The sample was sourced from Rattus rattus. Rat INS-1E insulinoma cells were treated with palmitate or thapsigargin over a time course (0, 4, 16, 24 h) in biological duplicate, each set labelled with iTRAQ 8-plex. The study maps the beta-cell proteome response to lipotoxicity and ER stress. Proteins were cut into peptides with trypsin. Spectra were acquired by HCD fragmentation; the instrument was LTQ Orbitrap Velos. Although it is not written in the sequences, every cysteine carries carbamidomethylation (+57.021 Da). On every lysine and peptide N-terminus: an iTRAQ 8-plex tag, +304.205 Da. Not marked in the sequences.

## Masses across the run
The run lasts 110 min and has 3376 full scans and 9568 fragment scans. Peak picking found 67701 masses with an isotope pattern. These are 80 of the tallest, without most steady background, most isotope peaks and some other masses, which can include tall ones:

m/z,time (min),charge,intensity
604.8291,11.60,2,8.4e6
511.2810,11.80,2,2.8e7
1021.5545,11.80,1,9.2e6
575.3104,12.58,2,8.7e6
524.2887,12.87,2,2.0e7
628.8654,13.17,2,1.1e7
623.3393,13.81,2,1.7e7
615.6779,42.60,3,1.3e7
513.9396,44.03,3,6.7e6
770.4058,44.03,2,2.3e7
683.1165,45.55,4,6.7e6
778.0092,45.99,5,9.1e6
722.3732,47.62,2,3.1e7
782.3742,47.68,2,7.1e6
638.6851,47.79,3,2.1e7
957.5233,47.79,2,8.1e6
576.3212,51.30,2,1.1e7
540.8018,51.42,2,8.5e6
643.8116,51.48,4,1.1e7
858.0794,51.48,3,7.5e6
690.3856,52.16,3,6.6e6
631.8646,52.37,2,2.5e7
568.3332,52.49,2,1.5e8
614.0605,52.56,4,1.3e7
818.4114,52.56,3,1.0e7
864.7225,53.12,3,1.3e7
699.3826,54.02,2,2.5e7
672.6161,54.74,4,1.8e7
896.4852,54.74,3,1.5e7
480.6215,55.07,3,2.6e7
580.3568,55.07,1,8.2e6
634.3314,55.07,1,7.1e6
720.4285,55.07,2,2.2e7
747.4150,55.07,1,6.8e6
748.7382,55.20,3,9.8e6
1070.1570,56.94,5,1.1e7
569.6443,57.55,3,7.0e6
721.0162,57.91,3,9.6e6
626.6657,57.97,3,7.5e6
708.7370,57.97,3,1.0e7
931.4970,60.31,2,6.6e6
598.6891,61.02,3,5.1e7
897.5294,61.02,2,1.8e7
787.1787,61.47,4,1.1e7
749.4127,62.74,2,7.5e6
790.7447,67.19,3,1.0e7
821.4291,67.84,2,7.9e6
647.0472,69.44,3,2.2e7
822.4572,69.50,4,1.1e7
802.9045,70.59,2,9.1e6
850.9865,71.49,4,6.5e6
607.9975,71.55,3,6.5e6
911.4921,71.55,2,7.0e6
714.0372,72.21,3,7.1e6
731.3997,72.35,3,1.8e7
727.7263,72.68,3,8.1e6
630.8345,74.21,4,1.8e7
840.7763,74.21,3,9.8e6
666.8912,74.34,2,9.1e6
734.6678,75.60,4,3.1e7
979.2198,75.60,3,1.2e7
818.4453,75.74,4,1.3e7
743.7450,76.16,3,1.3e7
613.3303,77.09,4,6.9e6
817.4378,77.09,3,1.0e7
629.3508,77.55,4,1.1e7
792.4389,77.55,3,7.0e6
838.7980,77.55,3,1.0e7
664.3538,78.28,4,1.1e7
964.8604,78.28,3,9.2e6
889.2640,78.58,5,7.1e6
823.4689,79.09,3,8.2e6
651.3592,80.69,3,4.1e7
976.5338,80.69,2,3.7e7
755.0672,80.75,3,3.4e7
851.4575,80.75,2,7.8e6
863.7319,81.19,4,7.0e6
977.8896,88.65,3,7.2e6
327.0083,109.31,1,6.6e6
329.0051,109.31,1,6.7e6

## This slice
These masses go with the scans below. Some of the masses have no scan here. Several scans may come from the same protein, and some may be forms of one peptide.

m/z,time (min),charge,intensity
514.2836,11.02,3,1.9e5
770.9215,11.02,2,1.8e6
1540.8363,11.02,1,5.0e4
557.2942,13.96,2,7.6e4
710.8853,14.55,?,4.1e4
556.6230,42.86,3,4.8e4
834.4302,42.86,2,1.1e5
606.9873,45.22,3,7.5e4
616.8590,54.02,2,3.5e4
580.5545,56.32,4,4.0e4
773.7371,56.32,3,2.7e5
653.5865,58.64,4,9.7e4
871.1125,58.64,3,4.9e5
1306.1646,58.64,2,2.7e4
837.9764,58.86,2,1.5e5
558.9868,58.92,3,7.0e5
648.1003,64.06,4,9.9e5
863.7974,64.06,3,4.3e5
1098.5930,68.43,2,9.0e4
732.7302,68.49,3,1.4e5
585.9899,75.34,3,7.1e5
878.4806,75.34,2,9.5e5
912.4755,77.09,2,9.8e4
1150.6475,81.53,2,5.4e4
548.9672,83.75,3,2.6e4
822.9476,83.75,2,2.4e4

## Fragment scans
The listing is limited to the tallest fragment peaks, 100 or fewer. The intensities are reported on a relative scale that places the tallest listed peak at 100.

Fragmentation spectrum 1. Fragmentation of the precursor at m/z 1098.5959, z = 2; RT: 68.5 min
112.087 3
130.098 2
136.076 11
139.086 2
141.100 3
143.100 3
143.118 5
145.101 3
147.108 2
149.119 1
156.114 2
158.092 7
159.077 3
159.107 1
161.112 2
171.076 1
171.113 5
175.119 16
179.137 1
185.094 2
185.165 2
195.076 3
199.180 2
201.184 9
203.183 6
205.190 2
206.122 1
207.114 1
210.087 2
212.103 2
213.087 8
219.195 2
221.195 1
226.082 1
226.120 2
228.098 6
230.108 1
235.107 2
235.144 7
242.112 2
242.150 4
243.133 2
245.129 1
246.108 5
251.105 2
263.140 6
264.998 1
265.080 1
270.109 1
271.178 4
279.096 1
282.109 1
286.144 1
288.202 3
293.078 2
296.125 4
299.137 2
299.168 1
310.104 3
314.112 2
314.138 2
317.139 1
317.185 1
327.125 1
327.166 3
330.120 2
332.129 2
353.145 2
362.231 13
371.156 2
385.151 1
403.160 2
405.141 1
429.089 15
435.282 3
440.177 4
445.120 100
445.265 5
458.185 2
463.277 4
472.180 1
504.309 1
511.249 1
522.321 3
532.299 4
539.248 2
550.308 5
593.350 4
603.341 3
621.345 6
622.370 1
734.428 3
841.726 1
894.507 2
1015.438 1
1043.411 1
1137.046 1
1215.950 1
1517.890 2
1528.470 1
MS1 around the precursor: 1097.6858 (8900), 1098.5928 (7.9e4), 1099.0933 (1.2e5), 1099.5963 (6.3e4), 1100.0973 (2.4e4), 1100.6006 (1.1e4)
Best match: GTSALLENPDTGSVYVLR
Reliability: probable, 90%
Source protein: Tripartite motif-containing protein 46 (Trim46, A0A0G2JXN2, Rattus norvegicus)
Identified fragments: y1 (175.119); b1 (362.231); Y immonium (136.076); y1-NH3 (158.092); b4 (621.345); int. TGS-H2O (228.098); b3 (550.308); int. TGS (246.108); b2-H2O (445.265); b2 (463.277); b3-H2O (532.299); a4 (593.350); y2-NH3 (271.178); y2 (288.202); b5 (734.428); R-NH3 immonium (112.087); b4-H2O (603.341); a2 (435.282); int. PDTG (371.156); int. PDTGS (458.185); int. NPD (327.125)

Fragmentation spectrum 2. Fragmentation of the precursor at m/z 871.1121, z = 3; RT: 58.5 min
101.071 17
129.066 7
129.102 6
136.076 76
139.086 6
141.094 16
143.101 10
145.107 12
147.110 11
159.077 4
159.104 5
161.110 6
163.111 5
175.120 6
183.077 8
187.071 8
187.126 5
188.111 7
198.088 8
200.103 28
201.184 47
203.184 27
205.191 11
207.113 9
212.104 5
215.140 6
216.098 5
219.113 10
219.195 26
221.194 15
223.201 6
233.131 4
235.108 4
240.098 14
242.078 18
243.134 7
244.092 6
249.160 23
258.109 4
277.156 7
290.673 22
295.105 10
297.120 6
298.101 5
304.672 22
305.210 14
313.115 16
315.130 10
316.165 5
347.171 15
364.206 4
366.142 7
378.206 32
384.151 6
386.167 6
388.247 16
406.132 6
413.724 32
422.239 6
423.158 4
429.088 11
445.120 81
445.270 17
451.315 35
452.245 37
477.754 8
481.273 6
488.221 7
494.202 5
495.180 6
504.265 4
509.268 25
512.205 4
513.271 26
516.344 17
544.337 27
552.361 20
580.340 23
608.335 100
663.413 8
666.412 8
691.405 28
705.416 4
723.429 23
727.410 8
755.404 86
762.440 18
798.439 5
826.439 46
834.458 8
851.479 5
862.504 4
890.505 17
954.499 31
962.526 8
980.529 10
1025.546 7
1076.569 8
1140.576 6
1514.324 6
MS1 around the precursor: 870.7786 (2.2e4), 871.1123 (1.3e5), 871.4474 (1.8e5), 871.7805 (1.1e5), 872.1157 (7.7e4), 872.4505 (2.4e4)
Best match: M[Oxidation]GVFAQADGSAYIEQGNTK
Reliability: confident, 99%
Source protein: Exosome complex component RRP41 (Exosc4, D4A4Y0, Rattus norvegicus)
Identified fragments: b3 (608.335); b4 (755.404); Y immonium (136.076); b5 (826.439); b1 (452.245); y1 (451.315); b6 (954.499); b4-CH4SO (691.405); b3-CH4SO (544.337); b2 (509.268); y4 (723.429); a3 (580.340); y2 (552.361); b5-CH4SO (762.440); b2-CH4SO (445.270); Q immonium (101.071); b6-CH4SO (890.505); int. FAQ (347.171); whole tag (305.210); y6 (980.529); int. QAD (315.130); int. GSA-H2O (198.088); a4 (727.410); y5-NH3 (834.458); y3 (666.412); y6-H2O (962.526); y7-NH3 (1076.569); b7 (1025.546); a2 (481.273); int. ADG (244.092); b8 (1140.576); int. AQAD (386.167); y5 (851.479); a5 (798.439); int. GSA (216.098); y4-H2O (705.416)

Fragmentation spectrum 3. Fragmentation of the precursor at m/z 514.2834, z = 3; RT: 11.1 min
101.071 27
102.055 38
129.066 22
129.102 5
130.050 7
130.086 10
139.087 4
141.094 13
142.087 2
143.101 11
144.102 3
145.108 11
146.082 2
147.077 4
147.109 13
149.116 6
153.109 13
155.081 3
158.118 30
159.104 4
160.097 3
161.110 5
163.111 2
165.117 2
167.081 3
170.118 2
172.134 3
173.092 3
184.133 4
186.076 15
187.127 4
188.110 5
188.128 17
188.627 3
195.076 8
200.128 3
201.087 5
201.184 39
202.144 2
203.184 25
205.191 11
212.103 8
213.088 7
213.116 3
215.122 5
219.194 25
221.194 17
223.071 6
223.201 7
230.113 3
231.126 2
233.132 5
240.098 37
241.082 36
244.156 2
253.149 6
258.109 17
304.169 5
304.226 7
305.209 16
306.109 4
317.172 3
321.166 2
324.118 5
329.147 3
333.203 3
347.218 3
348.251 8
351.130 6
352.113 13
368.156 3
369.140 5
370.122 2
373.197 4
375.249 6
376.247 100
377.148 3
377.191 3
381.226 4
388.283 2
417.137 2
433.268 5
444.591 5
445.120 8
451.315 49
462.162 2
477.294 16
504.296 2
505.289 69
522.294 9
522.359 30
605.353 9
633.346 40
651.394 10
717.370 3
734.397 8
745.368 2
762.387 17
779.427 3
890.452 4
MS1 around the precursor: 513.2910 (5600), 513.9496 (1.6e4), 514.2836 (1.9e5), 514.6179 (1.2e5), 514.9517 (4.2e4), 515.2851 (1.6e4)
Best match: AEQEQEAK
Reliability: confident, 99%
Source protein: RAN binding protein 3 (Ranbp3, M0RD63, Rattus norvegicus)
Identified fragments: b1 (376.247); b2 (505.289); y1 (451.315); b3 (633.346); E immonium (102.055); Q immonium (101.071); b4 (762.387); whole tag (305.209); a2 (477.294); y3 (651.394); a3 (605.353); a1 (348.251); a4 (734.397); b5 (890.452); y4-H2O 2+ (381.226); int. QEA (329.147); b4-NH3 (745.368)

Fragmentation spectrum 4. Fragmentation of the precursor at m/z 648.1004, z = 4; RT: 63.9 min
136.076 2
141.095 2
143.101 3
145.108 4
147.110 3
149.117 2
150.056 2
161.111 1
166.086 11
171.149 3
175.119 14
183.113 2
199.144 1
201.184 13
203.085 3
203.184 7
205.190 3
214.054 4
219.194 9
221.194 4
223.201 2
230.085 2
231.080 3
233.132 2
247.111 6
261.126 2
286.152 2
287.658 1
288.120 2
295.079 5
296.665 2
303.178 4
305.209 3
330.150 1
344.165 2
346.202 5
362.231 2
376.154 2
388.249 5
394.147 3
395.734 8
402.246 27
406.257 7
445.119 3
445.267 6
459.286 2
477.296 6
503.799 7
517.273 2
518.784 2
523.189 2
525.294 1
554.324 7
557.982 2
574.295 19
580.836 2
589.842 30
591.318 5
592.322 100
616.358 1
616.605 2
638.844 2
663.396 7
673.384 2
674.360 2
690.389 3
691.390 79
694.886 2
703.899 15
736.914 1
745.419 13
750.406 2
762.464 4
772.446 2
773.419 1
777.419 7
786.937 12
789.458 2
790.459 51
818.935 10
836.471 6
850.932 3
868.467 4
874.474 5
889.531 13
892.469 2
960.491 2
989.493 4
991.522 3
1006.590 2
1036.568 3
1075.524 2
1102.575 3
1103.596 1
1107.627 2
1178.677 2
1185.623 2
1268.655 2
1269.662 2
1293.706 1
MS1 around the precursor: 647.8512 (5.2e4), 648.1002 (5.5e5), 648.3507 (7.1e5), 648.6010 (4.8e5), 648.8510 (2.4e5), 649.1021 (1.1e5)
Best match: TADVVVM[Oxidation]M[Oxidation]LDATKGDVQR
Reliability: confident, 99%
Source protein: Developmentally-regulated GTP-binding protein 2 (Drg2, A6HF46, Rattus norvegicus)
Identified fragments: b3 (592.322); b4 (691.390); b5 (790.459); y8 2+ (589.842); y3 (402.246); y5 (574.295); y10 2+ (703.899); y1 (175.119); b6 (889.531); y11-CH4SO 2+ (745.419); y12-CH4SO 2+ (818.935); y7 2+ (554.324); a4 (663.396); y11 2+ (777.419); y6 2+ (503.799); b1 (406.257); b2 (477.296); int. VM[Oxidation] (247.111); int. M[Oxidation]M[Oxidation] (295.079); y2 (303.178); a5 (762.464); whole tag (305.209); int. VM[Oxidation]M[Oxidation] (394.147); y12 2+ (850.932); b7 (1036.568); int. VV-CO (171.149); y4 (517.273); y8-H2O 2+ (580.836); y8 (1178.677); int. M[Oxidation]L-CO (233.132); y9-NH3 2+ (638.844); y2-NH3 (286.152); int. M[Oxidation]L (261.126); y6 (1006.590); b2-H2O (459.286); int. DAT (288.120); int. M[Oxidation]LD (376.154); b4-H2O (673.384); b5-H2O (772.446); y7 (1107.627); int. M[Oxidation]M[Oxidation]LD (523.189); y10-H2O 2+ (694.886); y9 (1293.706); int. VV (199.144)

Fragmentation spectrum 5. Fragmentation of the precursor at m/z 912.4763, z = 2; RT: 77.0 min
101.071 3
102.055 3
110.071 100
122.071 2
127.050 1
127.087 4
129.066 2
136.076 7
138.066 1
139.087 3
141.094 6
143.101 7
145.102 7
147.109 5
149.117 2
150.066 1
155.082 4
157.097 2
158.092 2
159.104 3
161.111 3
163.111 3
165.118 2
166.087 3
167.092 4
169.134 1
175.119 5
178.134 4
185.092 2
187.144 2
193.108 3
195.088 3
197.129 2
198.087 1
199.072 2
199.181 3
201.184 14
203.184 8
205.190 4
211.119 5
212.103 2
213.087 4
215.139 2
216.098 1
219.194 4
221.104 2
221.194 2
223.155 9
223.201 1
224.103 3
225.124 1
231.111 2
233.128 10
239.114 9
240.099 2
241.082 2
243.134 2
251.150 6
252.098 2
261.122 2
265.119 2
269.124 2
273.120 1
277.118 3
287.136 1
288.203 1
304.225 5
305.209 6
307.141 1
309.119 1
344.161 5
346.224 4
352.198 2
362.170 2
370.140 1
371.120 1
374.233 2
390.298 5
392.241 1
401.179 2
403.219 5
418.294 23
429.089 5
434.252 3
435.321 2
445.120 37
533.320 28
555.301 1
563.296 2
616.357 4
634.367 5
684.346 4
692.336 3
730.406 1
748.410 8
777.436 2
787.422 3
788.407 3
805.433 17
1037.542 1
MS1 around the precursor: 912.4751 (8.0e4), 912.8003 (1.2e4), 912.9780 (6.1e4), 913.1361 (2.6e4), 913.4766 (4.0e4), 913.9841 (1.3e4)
Best match: none found

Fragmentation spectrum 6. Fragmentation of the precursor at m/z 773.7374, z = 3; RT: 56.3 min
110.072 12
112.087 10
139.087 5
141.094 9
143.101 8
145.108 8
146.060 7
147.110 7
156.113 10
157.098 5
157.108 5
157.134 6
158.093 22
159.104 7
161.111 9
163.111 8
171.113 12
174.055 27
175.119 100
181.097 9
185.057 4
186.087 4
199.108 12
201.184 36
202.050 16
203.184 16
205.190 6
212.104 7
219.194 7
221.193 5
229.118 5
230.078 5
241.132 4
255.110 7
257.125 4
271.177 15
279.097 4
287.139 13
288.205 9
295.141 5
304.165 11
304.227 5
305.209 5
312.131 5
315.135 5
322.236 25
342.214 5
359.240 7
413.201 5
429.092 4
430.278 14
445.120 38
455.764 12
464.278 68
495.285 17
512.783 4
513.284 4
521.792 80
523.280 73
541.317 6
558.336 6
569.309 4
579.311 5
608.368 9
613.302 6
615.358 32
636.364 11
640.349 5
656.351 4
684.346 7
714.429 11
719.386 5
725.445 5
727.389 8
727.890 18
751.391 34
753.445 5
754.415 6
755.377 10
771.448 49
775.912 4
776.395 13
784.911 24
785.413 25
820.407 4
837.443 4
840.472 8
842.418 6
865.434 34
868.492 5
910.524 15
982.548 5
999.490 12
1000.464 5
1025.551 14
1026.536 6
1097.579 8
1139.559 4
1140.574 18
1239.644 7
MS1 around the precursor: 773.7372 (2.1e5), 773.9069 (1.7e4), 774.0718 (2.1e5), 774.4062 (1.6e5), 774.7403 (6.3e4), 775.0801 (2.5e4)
Best match: W[Dioxidation]IDNPTVDDRGVGQAAIR
Reliability: probable, 90%
Source protein: Vinculin (Vcl, P85972, Rattus norvegicus)
Identified fragments: y1 (175.119); y10 2+ (521.792); b1 (523.280); y9 2+ (464.278); y8 (771.448); b3 (751.391); b4 (865.434); y6 (615.358); y15 2+ 13C (785.413); y15 2+ (784.911); y1-NH3 (158.093); y11-NH3 (1140.574); y14 2+ (727.890); a1 (495.285); y9-NH3 (910.524); y2-NH3 (271.177); y10-NH3 (1025.551); y4 (430.278); y15-NH3 2+ (776.395); int. PT-CO (171.113); y9-NH3 2+ (455.764); int. PT (199.108); b2 (636.364); y7 (714.429); R-NH3 immonium (112.087); int. PT-H2O (181.097); y2 (288.205); a2 (608.368); int. NP (212.104); y12-NH3 (1239.644); y3 (359.240); y8-NH3 (754.415); y5 (558.336); y16 2+ (842.418); int. DN (230.078); int. GV (157.098); y1-H2O (157.108); int. PTVD (413.201); y3-NH3 (342.214); whole tag (305.209); int. ID (229.118); y11 2+ (579.311); y15-H2O 2+ (775.912); int. GQ (186.087); int. GQA (257.125); y10-NH3 2+ (513.284); y10-H2O 2+ (512.783); a4 (837.443)

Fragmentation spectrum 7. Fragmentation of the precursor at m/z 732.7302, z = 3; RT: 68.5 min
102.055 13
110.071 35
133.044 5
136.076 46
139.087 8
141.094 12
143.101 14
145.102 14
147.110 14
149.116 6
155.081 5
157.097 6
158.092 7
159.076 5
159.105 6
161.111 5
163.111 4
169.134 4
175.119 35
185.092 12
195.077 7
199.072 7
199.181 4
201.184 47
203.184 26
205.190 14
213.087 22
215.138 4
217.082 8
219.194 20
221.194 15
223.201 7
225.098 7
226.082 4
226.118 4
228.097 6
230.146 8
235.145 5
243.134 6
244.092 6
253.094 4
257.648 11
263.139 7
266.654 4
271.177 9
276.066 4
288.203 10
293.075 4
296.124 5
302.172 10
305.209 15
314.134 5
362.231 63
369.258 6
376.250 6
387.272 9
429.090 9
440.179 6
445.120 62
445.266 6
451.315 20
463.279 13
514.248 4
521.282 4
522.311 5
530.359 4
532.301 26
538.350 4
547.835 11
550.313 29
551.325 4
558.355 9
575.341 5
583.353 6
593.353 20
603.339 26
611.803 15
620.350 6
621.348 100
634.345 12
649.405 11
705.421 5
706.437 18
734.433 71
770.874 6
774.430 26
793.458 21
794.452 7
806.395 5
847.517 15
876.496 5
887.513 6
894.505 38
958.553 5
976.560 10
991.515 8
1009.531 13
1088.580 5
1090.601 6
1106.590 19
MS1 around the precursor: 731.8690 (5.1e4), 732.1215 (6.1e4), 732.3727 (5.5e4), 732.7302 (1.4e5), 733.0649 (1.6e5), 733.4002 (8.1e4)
Same neutral mass as scan 1, at another charge and at about the same time. Shared peaks include that scan's b1, b2, b3, b4, b5, y1 and y2.
Best match: GTSALLENPDTGSVYVLR
Reliability: confident, 98%
Source protein: Tripartite motif-containing protein 46 (Trim46, A0A0G2JXN2, Rattus norvegicus)
Identified fragments: b4 (621.348); b5 (734.433); b1 (362.231); Y immonium (136.076); y8 (894.505); y1 (175.119); b3 (550.313); b3-H2O (532.301); b4-H2O (603.339); int. PD (213.087); y7 (793.458); a4 (593.353); y10 (1106.590); a5 (706.437); whole tag (305.209); b6 (847.517); y9 (1009.531); E immonium (102.055); b2 (463.279); int. PD-CO (185.092); y5 (649.405); y2 (288.203); b7 (976.560); y3 (387.272); y2-NH3 (271.177); int. DT (217.082); y9-H2O (991.515); y7 13C (794.452); int. VY (263.139); y1-NH3 (158.092); int. DT-H2O (199.072); int. EN (244.092); b2-H2O (445.266); y3-H2O (369.258); b8 (1090.601); int. LE (243.134); int. PDT (314.134); int. SA (159.076); a3 (522.311); y10-H2O (1088.580); int. VY-CO (235.145); y8-H2O (876.496); int. PDT-H2O (296.124); b7-H2O (958.553); int. LE-CO (215.138); int. EN-H2O (226.082); b3 13C (551.325)

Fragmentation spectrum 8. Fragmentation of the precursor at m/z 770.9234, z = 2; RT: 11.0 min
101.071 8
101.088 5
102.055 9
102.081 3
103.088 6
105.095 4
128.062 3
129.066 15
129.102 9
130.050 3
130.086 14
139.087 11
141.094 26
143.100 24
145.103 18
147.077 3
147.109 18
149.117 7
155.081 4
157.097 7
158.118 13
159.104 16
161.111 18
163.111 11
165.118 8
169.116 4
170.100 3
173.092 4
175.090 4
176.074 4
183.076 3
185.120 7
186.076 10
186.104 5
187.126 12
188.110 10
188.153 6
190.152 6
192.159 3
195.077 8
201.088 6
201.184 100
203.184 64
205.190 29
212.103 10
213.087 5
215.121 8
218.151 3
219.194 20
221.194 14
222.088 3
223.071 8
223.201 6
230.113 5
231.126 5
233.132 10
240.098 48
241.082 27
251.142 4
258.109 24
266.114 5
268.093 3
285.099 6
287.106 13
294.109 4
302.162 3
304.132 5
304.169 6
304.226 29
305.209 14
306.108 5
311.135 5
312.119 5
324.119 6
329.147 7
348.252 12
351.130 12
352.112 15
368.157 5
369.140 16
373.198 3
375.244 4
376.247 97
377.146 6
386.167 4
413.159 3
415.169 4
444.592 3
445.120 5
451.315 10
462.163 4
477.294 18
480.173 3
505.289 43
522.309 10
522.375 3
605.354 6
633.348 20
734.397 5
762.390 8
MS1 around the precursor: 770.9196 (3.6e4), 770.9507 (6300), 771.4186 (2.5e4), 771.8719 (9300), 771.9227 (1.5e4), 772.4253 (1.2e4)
Same neutral mass as scan 3, at another charge and at about the same time. Recurring here: scan 3's b1, b2, b3, b4 and y1.
Best match: AEQEQEAK
Reliability: confident, 99%
Source protein: RAN binding protein 3 (Ranbp3, M0RD63, Rattus norvegicus)
Identified fragments: b1 (376.247); b2 (505.289); b3 (633.348); a2 (477.294); whole tag (305.209); a1 (348.252); y1 (451.315); E immonium (102.055); Q immonium (101.071); b4 (762.390); a3 (605.354); a4 (734.397)

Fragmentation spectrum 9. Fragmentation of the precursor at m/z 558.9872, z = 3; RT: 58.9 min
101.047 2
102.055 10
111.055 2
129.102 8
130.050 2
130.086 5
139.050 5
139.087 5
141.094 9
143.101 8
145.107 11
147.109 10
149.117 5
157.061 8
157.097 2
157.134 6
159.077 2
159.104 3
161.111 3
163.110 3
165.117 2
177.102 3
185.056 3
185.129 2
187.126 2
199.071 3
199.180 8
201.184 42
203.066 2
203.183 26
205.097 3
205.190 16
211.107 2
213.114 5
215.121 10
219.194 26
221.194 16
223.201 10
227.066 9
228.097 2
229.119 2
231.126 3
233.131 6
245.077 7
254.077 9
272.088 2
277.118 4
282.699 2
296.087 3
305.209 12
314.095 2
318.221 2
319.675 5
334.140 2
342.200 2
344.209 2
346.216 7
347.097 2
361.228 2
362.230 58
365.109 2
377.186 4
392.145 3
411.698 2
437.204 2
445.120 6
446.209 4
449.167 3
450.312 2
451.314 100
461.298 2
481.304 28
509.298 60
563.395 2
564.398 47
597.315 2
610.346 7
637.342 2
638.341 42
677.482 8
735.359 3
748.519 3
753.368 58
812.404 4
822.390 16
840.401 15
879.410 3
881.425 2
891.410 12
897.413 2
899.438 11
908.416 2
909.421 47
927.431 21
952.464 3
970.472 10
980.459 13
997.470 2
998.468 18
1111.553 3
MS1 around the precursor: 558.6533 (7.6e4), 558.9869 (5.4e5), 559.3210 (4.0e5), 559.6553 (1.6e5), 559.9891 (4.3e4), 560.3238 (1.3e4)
Best match: GFEDSSALLK
Reliability: confident, 99%
Source protein: Deoxyhypusine hydroxylase (Dohh, Q5PPJ4, Rattus norvegicus)
Identified fragments: y1 (451.314); b2 (509.298); b1 (362.230); b4 (753.368); y2 (564.398); b6-H2O (909.421); b3 (638.341); a2 (481.304); b6 (927.431); b7 (998.468); b5-H2O (822.390); b5 (840.401); b7-H2O (980.459); whole tag (305.209); a6 (899.438); a7 (970.472); E immonium (102.055); int. ED-H2O (227.066); y3 (677.482); int. ED (245.077); a3 (610.346); int. AL-CO (157.134); a5 (812.404); int. FE (277.118); int. FED (392.145); y4 (748.519); int. DS-H2O (185.056); b4-H2O (735.359); b8 (1111.553); int. AL (185.129); y2 2+ (282.699); int. SA (159.077); int. DS (203.066)

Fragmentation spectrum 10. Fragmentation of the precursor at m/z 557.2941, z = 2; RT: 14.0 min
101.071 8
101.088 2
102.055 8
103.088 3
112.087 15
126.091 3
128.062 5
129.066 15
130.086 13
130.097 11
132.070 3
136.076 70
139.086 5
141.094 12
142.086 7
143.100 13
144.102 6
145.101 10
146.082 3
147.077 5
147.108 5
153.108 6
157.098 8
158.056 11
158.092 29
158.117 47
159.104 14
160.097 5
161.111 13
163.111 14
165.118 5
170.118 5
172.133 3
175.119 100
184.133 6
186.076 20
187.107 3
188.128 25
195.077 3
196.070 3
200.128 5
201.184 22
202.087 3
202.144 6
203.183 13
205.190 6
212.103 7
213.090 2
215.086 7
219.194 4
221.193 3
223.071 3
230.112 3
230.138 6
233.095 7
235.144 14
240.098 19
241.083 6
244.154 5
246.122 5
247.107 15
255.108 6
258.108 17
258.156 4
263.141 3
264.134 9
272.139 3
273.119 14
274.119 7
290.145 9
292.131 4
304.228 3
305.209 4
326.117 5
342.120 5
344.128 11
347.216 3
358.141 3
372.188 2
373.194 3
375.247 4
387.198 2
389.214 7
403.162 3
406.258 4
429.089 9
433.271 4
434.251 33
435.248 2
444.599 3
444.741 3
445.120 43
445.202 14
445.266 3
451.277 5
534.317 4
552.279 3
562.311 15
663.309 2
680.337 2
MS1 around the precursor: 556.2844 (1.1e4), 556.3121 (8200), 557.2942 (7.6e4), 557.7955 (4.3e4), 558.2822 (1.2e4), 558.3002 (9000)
Best match: no peptide assigned

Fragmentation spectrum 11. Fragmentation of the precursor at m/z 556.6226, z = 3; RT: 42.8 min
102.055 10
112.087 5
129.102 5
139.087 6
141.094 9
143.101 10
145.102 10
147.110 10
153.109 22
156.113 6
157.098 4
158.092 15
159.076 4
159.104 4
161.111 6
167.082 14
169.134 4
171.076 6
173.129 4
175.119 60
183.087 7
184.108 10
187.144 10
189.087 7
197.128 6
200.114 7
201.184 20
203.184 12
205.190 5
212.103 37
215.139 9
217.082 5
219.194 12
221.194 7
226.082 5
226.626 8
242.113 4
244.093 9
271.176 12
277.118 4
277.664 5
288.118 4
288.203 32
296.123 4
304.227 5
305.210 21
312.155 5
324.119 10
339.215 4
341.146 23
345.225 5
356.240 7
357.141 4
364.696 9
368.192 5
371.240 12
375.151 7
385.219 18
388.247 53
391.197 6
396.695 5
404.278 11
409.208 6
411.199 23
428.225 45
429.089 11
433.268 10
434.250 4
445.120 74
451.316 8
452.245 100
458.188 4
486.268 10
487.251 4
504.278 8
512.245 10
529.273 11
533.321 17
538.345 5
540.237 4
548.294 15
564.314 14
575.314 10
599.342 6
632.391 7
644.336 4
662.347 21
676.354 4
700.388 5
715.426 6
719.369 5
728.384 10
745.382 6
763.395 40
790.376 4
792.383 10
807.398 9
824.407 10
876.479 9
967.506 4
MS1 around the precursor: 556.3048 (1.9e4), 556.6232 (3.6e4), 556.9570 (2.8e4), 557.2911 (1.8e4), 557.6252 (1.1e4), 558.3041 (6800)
Best match: M[Oxidation]PNEITSADTIR
Reliability: confident, 99%
Source protein: Enhancer trap locus 4 (Etl4, A0A8I6GEH8, Rattus norvegicus)
Identified fragments: b1 (452.245); y1 (175.119); y7 (763.395); y2 (288.203); int. PNE (341.146); whole tag (305.210); y6 (662.347); y1-NH3 (158.092); y3-H2O (371.240); y2-NH3 (271.176); y5 (575.314); E immonium (102.055); y4-H2O (486.268); b4 (792.383); b4-CH4SO (728.384); y8 (876.479); y4 (504.278); int. TSAD (375.151); b3-CH4SO (599.342); y7-H2O (745.382); R-NH3 immonium (112.087); int. ADT (288.118); y6-H2O (644.336); y4-NH3 (487.251)

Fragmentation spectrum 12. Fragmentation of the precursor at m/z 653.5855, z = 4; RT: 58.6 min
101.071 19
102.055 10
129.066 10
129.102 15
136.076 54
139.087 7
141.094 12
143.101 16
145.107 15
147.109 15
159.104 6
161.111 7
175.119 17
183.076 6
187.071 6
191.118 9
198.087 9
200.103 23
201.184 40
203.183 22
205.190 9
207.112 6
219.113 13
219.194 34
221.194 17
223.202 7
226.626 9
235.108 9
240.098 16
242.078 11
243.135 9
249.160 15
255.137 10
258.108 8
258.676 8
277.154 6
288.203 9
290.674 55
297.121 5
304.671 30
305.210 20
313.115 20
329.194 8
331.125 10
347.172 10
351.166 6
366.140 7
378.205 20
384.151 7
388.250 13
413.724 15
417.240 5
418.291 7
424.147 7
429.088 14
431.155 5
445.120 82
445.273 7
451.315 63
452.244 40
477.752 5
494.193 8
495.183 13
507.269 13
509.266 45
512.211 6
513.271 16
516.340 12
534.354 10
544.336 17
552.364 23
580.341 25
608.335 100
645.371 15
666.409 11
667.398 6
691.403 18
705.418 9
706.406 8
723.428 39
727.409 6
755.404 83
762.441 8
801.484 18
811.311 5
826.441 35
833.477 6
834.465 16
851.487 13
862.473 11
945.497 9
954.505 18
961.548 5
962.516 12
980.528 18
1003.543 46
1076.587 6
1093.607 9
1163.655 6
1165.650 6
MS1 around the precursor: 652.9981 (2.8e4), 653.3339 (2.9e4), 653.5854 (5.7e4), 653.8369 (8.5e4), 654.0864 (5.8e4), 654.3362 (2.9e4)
The same neutral mass as scan 2, at another charge and at about the same time. The peaks in common include scan 2's b5, b6, y1, y2, y3, y4, y5 and y6.
Best match: M[Oxidation]GVFAQADGSAYIEQGNTK
Reliability: confident, 99%
Source protein: Exosome complex component RRP41 (Exosc4, D4A4Y0, Rattus norvegicus)
Identified fragments: b3 (608.335); b4 (755.404); y1 (451.315); Y immonium (136.076); b2 (509.266); b1 (452.244); y4 (723.428); b5 (826.441); a3 (580.341); y2 (552.364); whole tag (305.210); Q immonium (101.071); y6 (980.528); b6 (954.505); b4-CH4SO (691.403); b3-CH4SO (544.336); y5-NH3 (834.465); y5 (851.487); y6-H2O (962.516); y3 (666.409); y2-H2O (534.354); E immonium (102.055); int. ADGS (331.125); int. FAQ (347.172); y4-H2O (705.418); y7 (1093.607); y4-NH3 (706.406); b5-CH4SO (762.441); b2-CH4SO (445.273); y7-NH3 (1076.587); y5-H2O (833.477); a4 (727.409); b7-CH4SO (961.548); y5-H2O 2+ (417.240)

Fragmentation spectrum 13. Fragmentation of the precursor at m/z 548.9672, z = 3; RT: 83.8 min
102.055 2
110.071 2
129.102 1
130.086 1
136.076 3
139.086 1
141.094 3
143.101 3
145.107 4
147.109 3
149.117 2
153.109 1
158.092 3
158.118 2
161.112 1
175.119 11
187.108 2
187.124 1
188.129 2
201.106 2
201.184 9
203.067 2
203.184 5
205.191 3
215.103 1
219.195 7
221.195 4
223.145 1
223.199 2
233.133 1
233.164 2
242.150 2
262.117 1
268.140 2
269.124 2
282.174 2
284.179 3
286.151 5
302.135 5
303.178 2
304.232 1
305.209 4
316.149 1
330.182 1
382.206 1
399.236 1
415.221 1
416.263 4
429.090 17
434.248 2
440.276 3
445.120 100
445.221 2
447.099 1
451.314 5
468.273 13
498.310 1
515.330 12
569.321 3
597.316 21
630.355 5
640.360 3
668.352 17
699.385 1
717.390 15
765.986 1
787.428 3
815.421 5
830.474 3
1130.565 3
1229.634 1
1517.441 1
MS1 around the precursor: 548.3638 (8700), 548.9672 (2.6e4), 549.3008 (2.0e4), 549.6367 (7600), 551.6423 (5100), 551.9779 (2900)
Best match: YEAFISDVLQR
Reliability: confident, 99%
Source protein: Protein UXT (Uxt, Q63ZY7, Rattus norvegicus)
Identified fragments: b2 (597.316); b3 (668.352); y6 (717.390); b1 (468.273); y4 (515.330); y1 (175.119); b4 (815.421); y2-NH3 (286.151); int. SDV (302.135); y5 (630.355); whole tag (305.209); y3 (416.263); b7 (1130.565); y7 (830.474); a2 (569.321); a1 (440.276); a3 (640.360); Y immonium (136.076); a4 (787.428); y1-NH3 (158.092); y2 (303.178); E immonium (102.055); int. ISD (316.149); y4-NH3 (498.310); y6-H2O (699.385); b8 (1229.634); int. ISDV (415.221); y3-NH3 (399.236)

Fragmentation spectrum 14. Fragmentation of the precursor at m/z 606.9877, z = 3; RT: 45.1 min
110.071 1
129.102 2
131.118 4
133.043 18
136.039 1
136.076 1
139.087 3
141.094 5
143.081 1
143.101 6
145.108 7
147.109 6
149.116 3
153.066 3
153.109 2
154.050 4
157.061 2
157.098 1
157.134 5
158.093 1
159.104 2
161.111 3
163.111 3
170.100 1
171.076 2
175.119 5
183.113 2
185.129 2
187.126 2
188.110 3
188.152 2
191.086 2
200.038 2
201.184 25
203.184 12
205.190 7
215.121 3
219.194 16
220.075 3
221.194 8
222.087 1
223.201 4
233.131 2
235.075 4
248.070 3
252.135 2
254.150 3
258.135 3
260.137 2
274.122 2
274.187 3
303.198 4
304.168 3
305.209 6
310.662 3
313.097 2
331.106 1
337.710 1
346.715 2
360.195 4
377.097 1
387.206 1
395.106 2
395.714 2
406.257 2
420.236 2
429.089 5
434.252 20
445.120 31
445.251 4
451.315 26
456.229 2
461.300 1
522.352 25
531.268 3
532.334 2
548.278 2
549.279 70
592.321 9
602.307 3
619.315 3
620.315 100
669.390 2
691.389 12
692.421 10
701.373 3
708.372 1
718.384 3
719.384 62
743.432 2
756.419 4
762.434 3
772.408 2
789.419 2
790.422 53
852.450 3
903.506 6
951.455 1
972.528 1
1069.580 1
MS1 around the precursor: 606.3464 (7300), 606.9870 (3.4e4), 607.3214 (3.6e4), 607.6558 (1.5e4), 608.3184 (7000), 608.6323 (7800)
Best match: EDAVALCSM[Oxidation]AK
Reliability: confident, 99%
Source protein: Isobutyryl-CoA dehydrogenase, mitochondrial (Acad8, A0A8I5ZQL5, Rattus norvegicus)
Identified fragments: b3 (620.315); b2 (549.279); b4 (719.384); b5 (790.422); y1 (451.315); y2 (522.352); b1 (434.252); C(cam) immonium (133.043); a4 (691.389); y4-CH4SO (692.421); a3 (592.321); whole tag (305.209); b6 (903.506); int. AL-CO (157.134); int. SM[Oxidation] (235.075); y4 (756.419); y5-CH4SO (852.450); b2-H2O (531.268); a5 (762.434); int. CS-CO (220.075); b3-H2O (602.307); b4-H2O (701.373); int. CS (248.070); a1 (406.257); int. AL (185.129); int. CSM[Oxidation] (395.106); int. LC (274.122); y3 (669.390); b5-H2O (772.408); int. CSM[Oxidation]-H2O (377.097)

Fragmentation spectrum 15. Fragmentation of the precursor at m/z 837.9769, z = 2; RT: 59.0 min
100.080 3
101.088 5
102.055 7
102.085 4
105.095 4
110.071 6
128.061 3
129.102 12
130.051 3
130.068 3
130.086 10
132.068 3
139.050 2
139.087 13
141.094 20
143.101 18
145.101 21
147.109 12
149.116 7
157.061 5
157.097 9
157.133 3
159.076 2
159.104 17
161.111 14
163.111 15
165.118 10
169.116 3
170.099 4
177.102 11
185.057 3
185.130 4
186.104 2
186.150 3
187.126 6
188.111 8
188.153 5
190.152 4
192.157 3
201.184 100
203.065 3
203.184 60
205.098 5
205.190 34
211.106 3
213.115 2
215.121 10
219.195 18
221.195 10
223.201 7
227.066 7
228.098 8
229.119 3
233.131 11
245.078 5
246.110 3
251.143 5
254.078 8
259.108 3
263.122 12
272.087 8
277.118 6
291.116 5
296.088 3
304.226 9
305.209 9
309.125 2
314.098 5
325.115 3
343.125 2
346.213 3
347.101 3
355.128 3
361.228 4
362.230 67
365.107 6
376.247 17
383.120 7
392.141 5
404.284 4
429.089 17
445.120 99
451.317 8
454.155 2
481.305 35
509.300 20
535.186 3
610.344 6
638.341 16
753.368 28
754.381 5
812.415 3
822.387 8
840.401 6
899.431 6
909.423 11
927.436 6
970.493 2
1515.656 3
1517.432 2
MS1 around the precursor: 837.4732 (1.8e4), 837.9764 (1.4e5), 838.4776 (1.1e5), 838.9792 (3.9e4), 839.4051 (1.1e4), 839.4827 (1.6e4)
Same neutral mass as scan 9, at another charge and at about the same time. Shared peaks include that scan's b1, b2, b3, b4, b5, b6 and y1.
Best match: GFEDSSALLK
Reliability: confident, 99%
Source protein: Deoxyhypusine hydroxylase (Dohh, Q5PPJ4, Rattus norvegicus)
Identified fragments: b1 (362.230); a2 (481.305); b4 (753.368); b2 (509.300); b3 (638.341); b6-H2O (909.423); whole tag (305.209); y1 (451.317); b5-H2O (822.387); E immonium (102.055); a3 (610.344); b5 (840.401); a6 (899.431); b6 (927.436); b4 13C (754.381); a5 (812.415)

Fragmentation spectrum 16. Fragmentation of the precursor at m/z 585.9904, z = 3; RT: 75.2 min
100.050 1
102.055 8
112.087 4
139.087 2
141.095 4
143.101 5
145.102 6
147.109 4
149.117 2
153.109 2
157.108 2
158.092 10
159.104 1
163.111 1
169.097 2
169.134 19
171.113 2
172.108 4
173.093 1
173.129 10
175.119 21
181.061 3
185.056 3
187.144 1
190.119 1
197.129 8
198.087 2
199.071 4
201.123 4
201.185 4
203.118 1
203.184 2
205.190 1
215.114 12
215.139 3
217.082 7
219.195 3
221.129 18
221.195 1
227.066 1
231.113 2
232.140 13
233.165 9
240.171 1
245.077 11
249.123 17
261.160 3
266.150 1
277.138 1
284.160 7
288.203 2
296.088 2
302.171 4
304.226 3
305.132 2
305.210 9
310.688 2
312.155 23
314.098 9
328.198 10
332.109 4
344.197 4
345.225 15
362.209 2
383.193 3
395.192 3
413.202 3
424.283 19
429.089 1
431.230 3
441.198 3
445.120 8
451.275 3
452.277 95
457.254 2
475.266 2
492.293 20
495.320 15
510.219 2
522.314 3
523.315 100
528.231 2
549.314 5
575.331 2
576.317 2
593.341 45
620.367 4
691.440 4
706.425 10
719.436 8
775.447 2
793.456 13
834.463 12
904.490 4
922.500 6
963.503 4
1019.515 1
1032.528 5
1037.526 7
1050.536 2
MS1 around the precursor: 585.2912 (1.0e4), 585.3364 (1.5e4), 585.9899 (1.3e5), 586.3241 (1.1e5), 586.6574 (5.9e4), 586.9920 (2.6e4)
Best match: FAPVDESITFIGR
Reliability: confident, 99%
Source protein: WASH complex subunit 5 (Washc5, A0A8I6AFP0, Rattus norvegicus)
Identified fragments: b2 (523.315); b1 (452.277); y5 (593.341); int. PVD (312.155); y1 (175.119); y4 (492.293); int. PV-CO (169.134); a1 (424.283); int. TF-CO (221.129); int. TF (249.123); y3 (345.225); a2 (495.320); y2 (232.140); y7 (793.456); y2-NH3 (215.114); b5 (834.463); int. DE (245.077); y1-NH3 (158.092); y6 (706.425); y3-NH3 (328.198); int. SI-CO (173.129); int. FI-CO (233.165); whole tag (305.210); int. DES-H2O (314.098); int. PV (197.129); E immonium (102.055); b4 (719.436); int. ES (217.082); y9 (1037.526); int. SIT-H2O (284.160); y8 (922.500); b7-H2O (1032.528); int. DES (332.109); int. ES-H2O (199.071); int. SIT (302.171); int. ITF-H2O (344.197); b3 (620.367); int. SI (201.123); R-NH3 immonium (112.087); a4 (691.440); y8-H2O (904.490); b6 (963.503); int. IT (215.139); int. PVDE (441.198); int. APVD (383.193); int. FI (261.160); b7 (1050.536); y4-NH3 (475.266); int. AP (169.097); y5-H2O (575.331); int. ITF (362.209); y7-H2O (775.447); y1-H2O (157.108); int. PVDES (528.231); int. IG (171.113); int. TF-H2O (231.113); y5-NH3 (576.317); int. IT-CO (187.144); y9-H2O (1019.515); int. DE-H2O (227.066)

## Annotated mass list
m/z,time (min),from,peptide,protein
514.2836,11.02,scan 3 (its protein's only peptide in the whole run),AEQEQEAK,Ranbp3 (rests on one peptide)
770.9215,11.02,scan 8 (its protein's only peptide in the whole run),AEQEQEAK,Ranbp3 (rests on one peptide)
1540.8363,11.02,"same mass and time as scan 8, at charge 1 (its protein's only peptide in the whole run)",AEQEQEAK,Ranbp3 (rests on one peptide)
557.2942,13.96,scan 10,no label,-
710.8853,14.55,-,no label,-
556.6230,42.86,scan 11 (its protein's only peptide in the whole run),M[Oxidation]PNEITSADTIR,Etl4 (rests on one peptide)
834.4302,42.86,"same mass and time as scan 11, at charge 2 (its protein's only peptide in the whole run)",M[Oxidation]PNEITSADTIR,Etl4 (rests on one peptide)
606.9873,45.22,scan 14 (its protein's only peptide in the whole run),EDAVALCSM[Oxidation]AK,Acad8 (rests on one peptide)
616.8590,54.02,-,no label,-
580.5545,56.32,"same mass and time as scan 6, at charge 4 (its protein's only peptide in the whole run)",W[Dioxidation]IDNPTVDDRGVGQAAIR,Vcl (rests on one peptide)
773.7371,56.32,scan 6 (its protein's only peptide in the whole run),W[Dioxidation]IDNPTVDDRGVGQAAIR,Vcl (rests on one peptide)
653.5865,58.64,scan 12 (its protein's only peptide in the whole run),M[Oxidation]GVFAQADGSAYIEQGNTK,Exosc4 (rests on one peptide)
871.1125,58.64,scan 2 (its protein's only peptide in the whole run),M[Oxidation]GVFAQADGSAYIEQGNTK,Exosc4 (rests on one peptide)
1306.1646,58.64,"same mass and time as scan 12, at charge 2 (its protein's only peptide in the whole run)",M[Oxidation]GVFAQADGSAYIEQGNTK,Exosc4 (rests on one peptide)
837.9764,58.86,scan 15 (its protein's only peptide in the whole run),GFEDSSALLK,Dohh (rests on one peptide)
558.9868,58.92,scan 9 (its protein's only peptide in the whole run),GFEDSSALLK,Dohh (rests on one peptide)
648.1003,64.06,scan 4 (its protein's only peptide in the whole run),TADVVVM[Oxidation]M[Oxidation]LDATKGDVQR,Drg2 (rests on one peptide)
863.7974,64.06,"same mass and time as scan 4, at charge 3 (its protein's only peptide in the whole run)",TADVVVM[Oxidation]M[Oxidation]LDATKGDVQR,Drg2 (rests on one peptide)
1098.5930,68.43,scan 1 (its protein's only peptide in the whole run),GTSALLENPDTGSVYVLR,Trim46 (rests on one peptide)
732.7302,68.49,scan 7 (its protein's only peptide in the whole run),GTSALLENPDTGSVYVLR,Trim46 (rests on one peptide)
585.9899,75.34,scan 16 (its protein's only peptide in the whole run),FAPVDESITFIGR,Washc5 (rests on one peptide)
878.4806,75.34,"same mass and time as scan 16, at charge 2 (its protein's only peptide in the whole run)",FAPVDESITFIGR,Washc5 (rests on one peptide)
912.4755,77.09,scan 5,no label,-
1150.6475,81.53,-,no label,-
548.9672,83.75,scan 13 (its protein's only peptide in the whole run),YEAFISDVLQR,Uxt (rests on one peptide)
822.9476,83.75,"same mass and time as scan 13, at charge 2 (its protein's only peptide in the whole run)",YEAFISDVLQR,Uxt (rests on one peptide)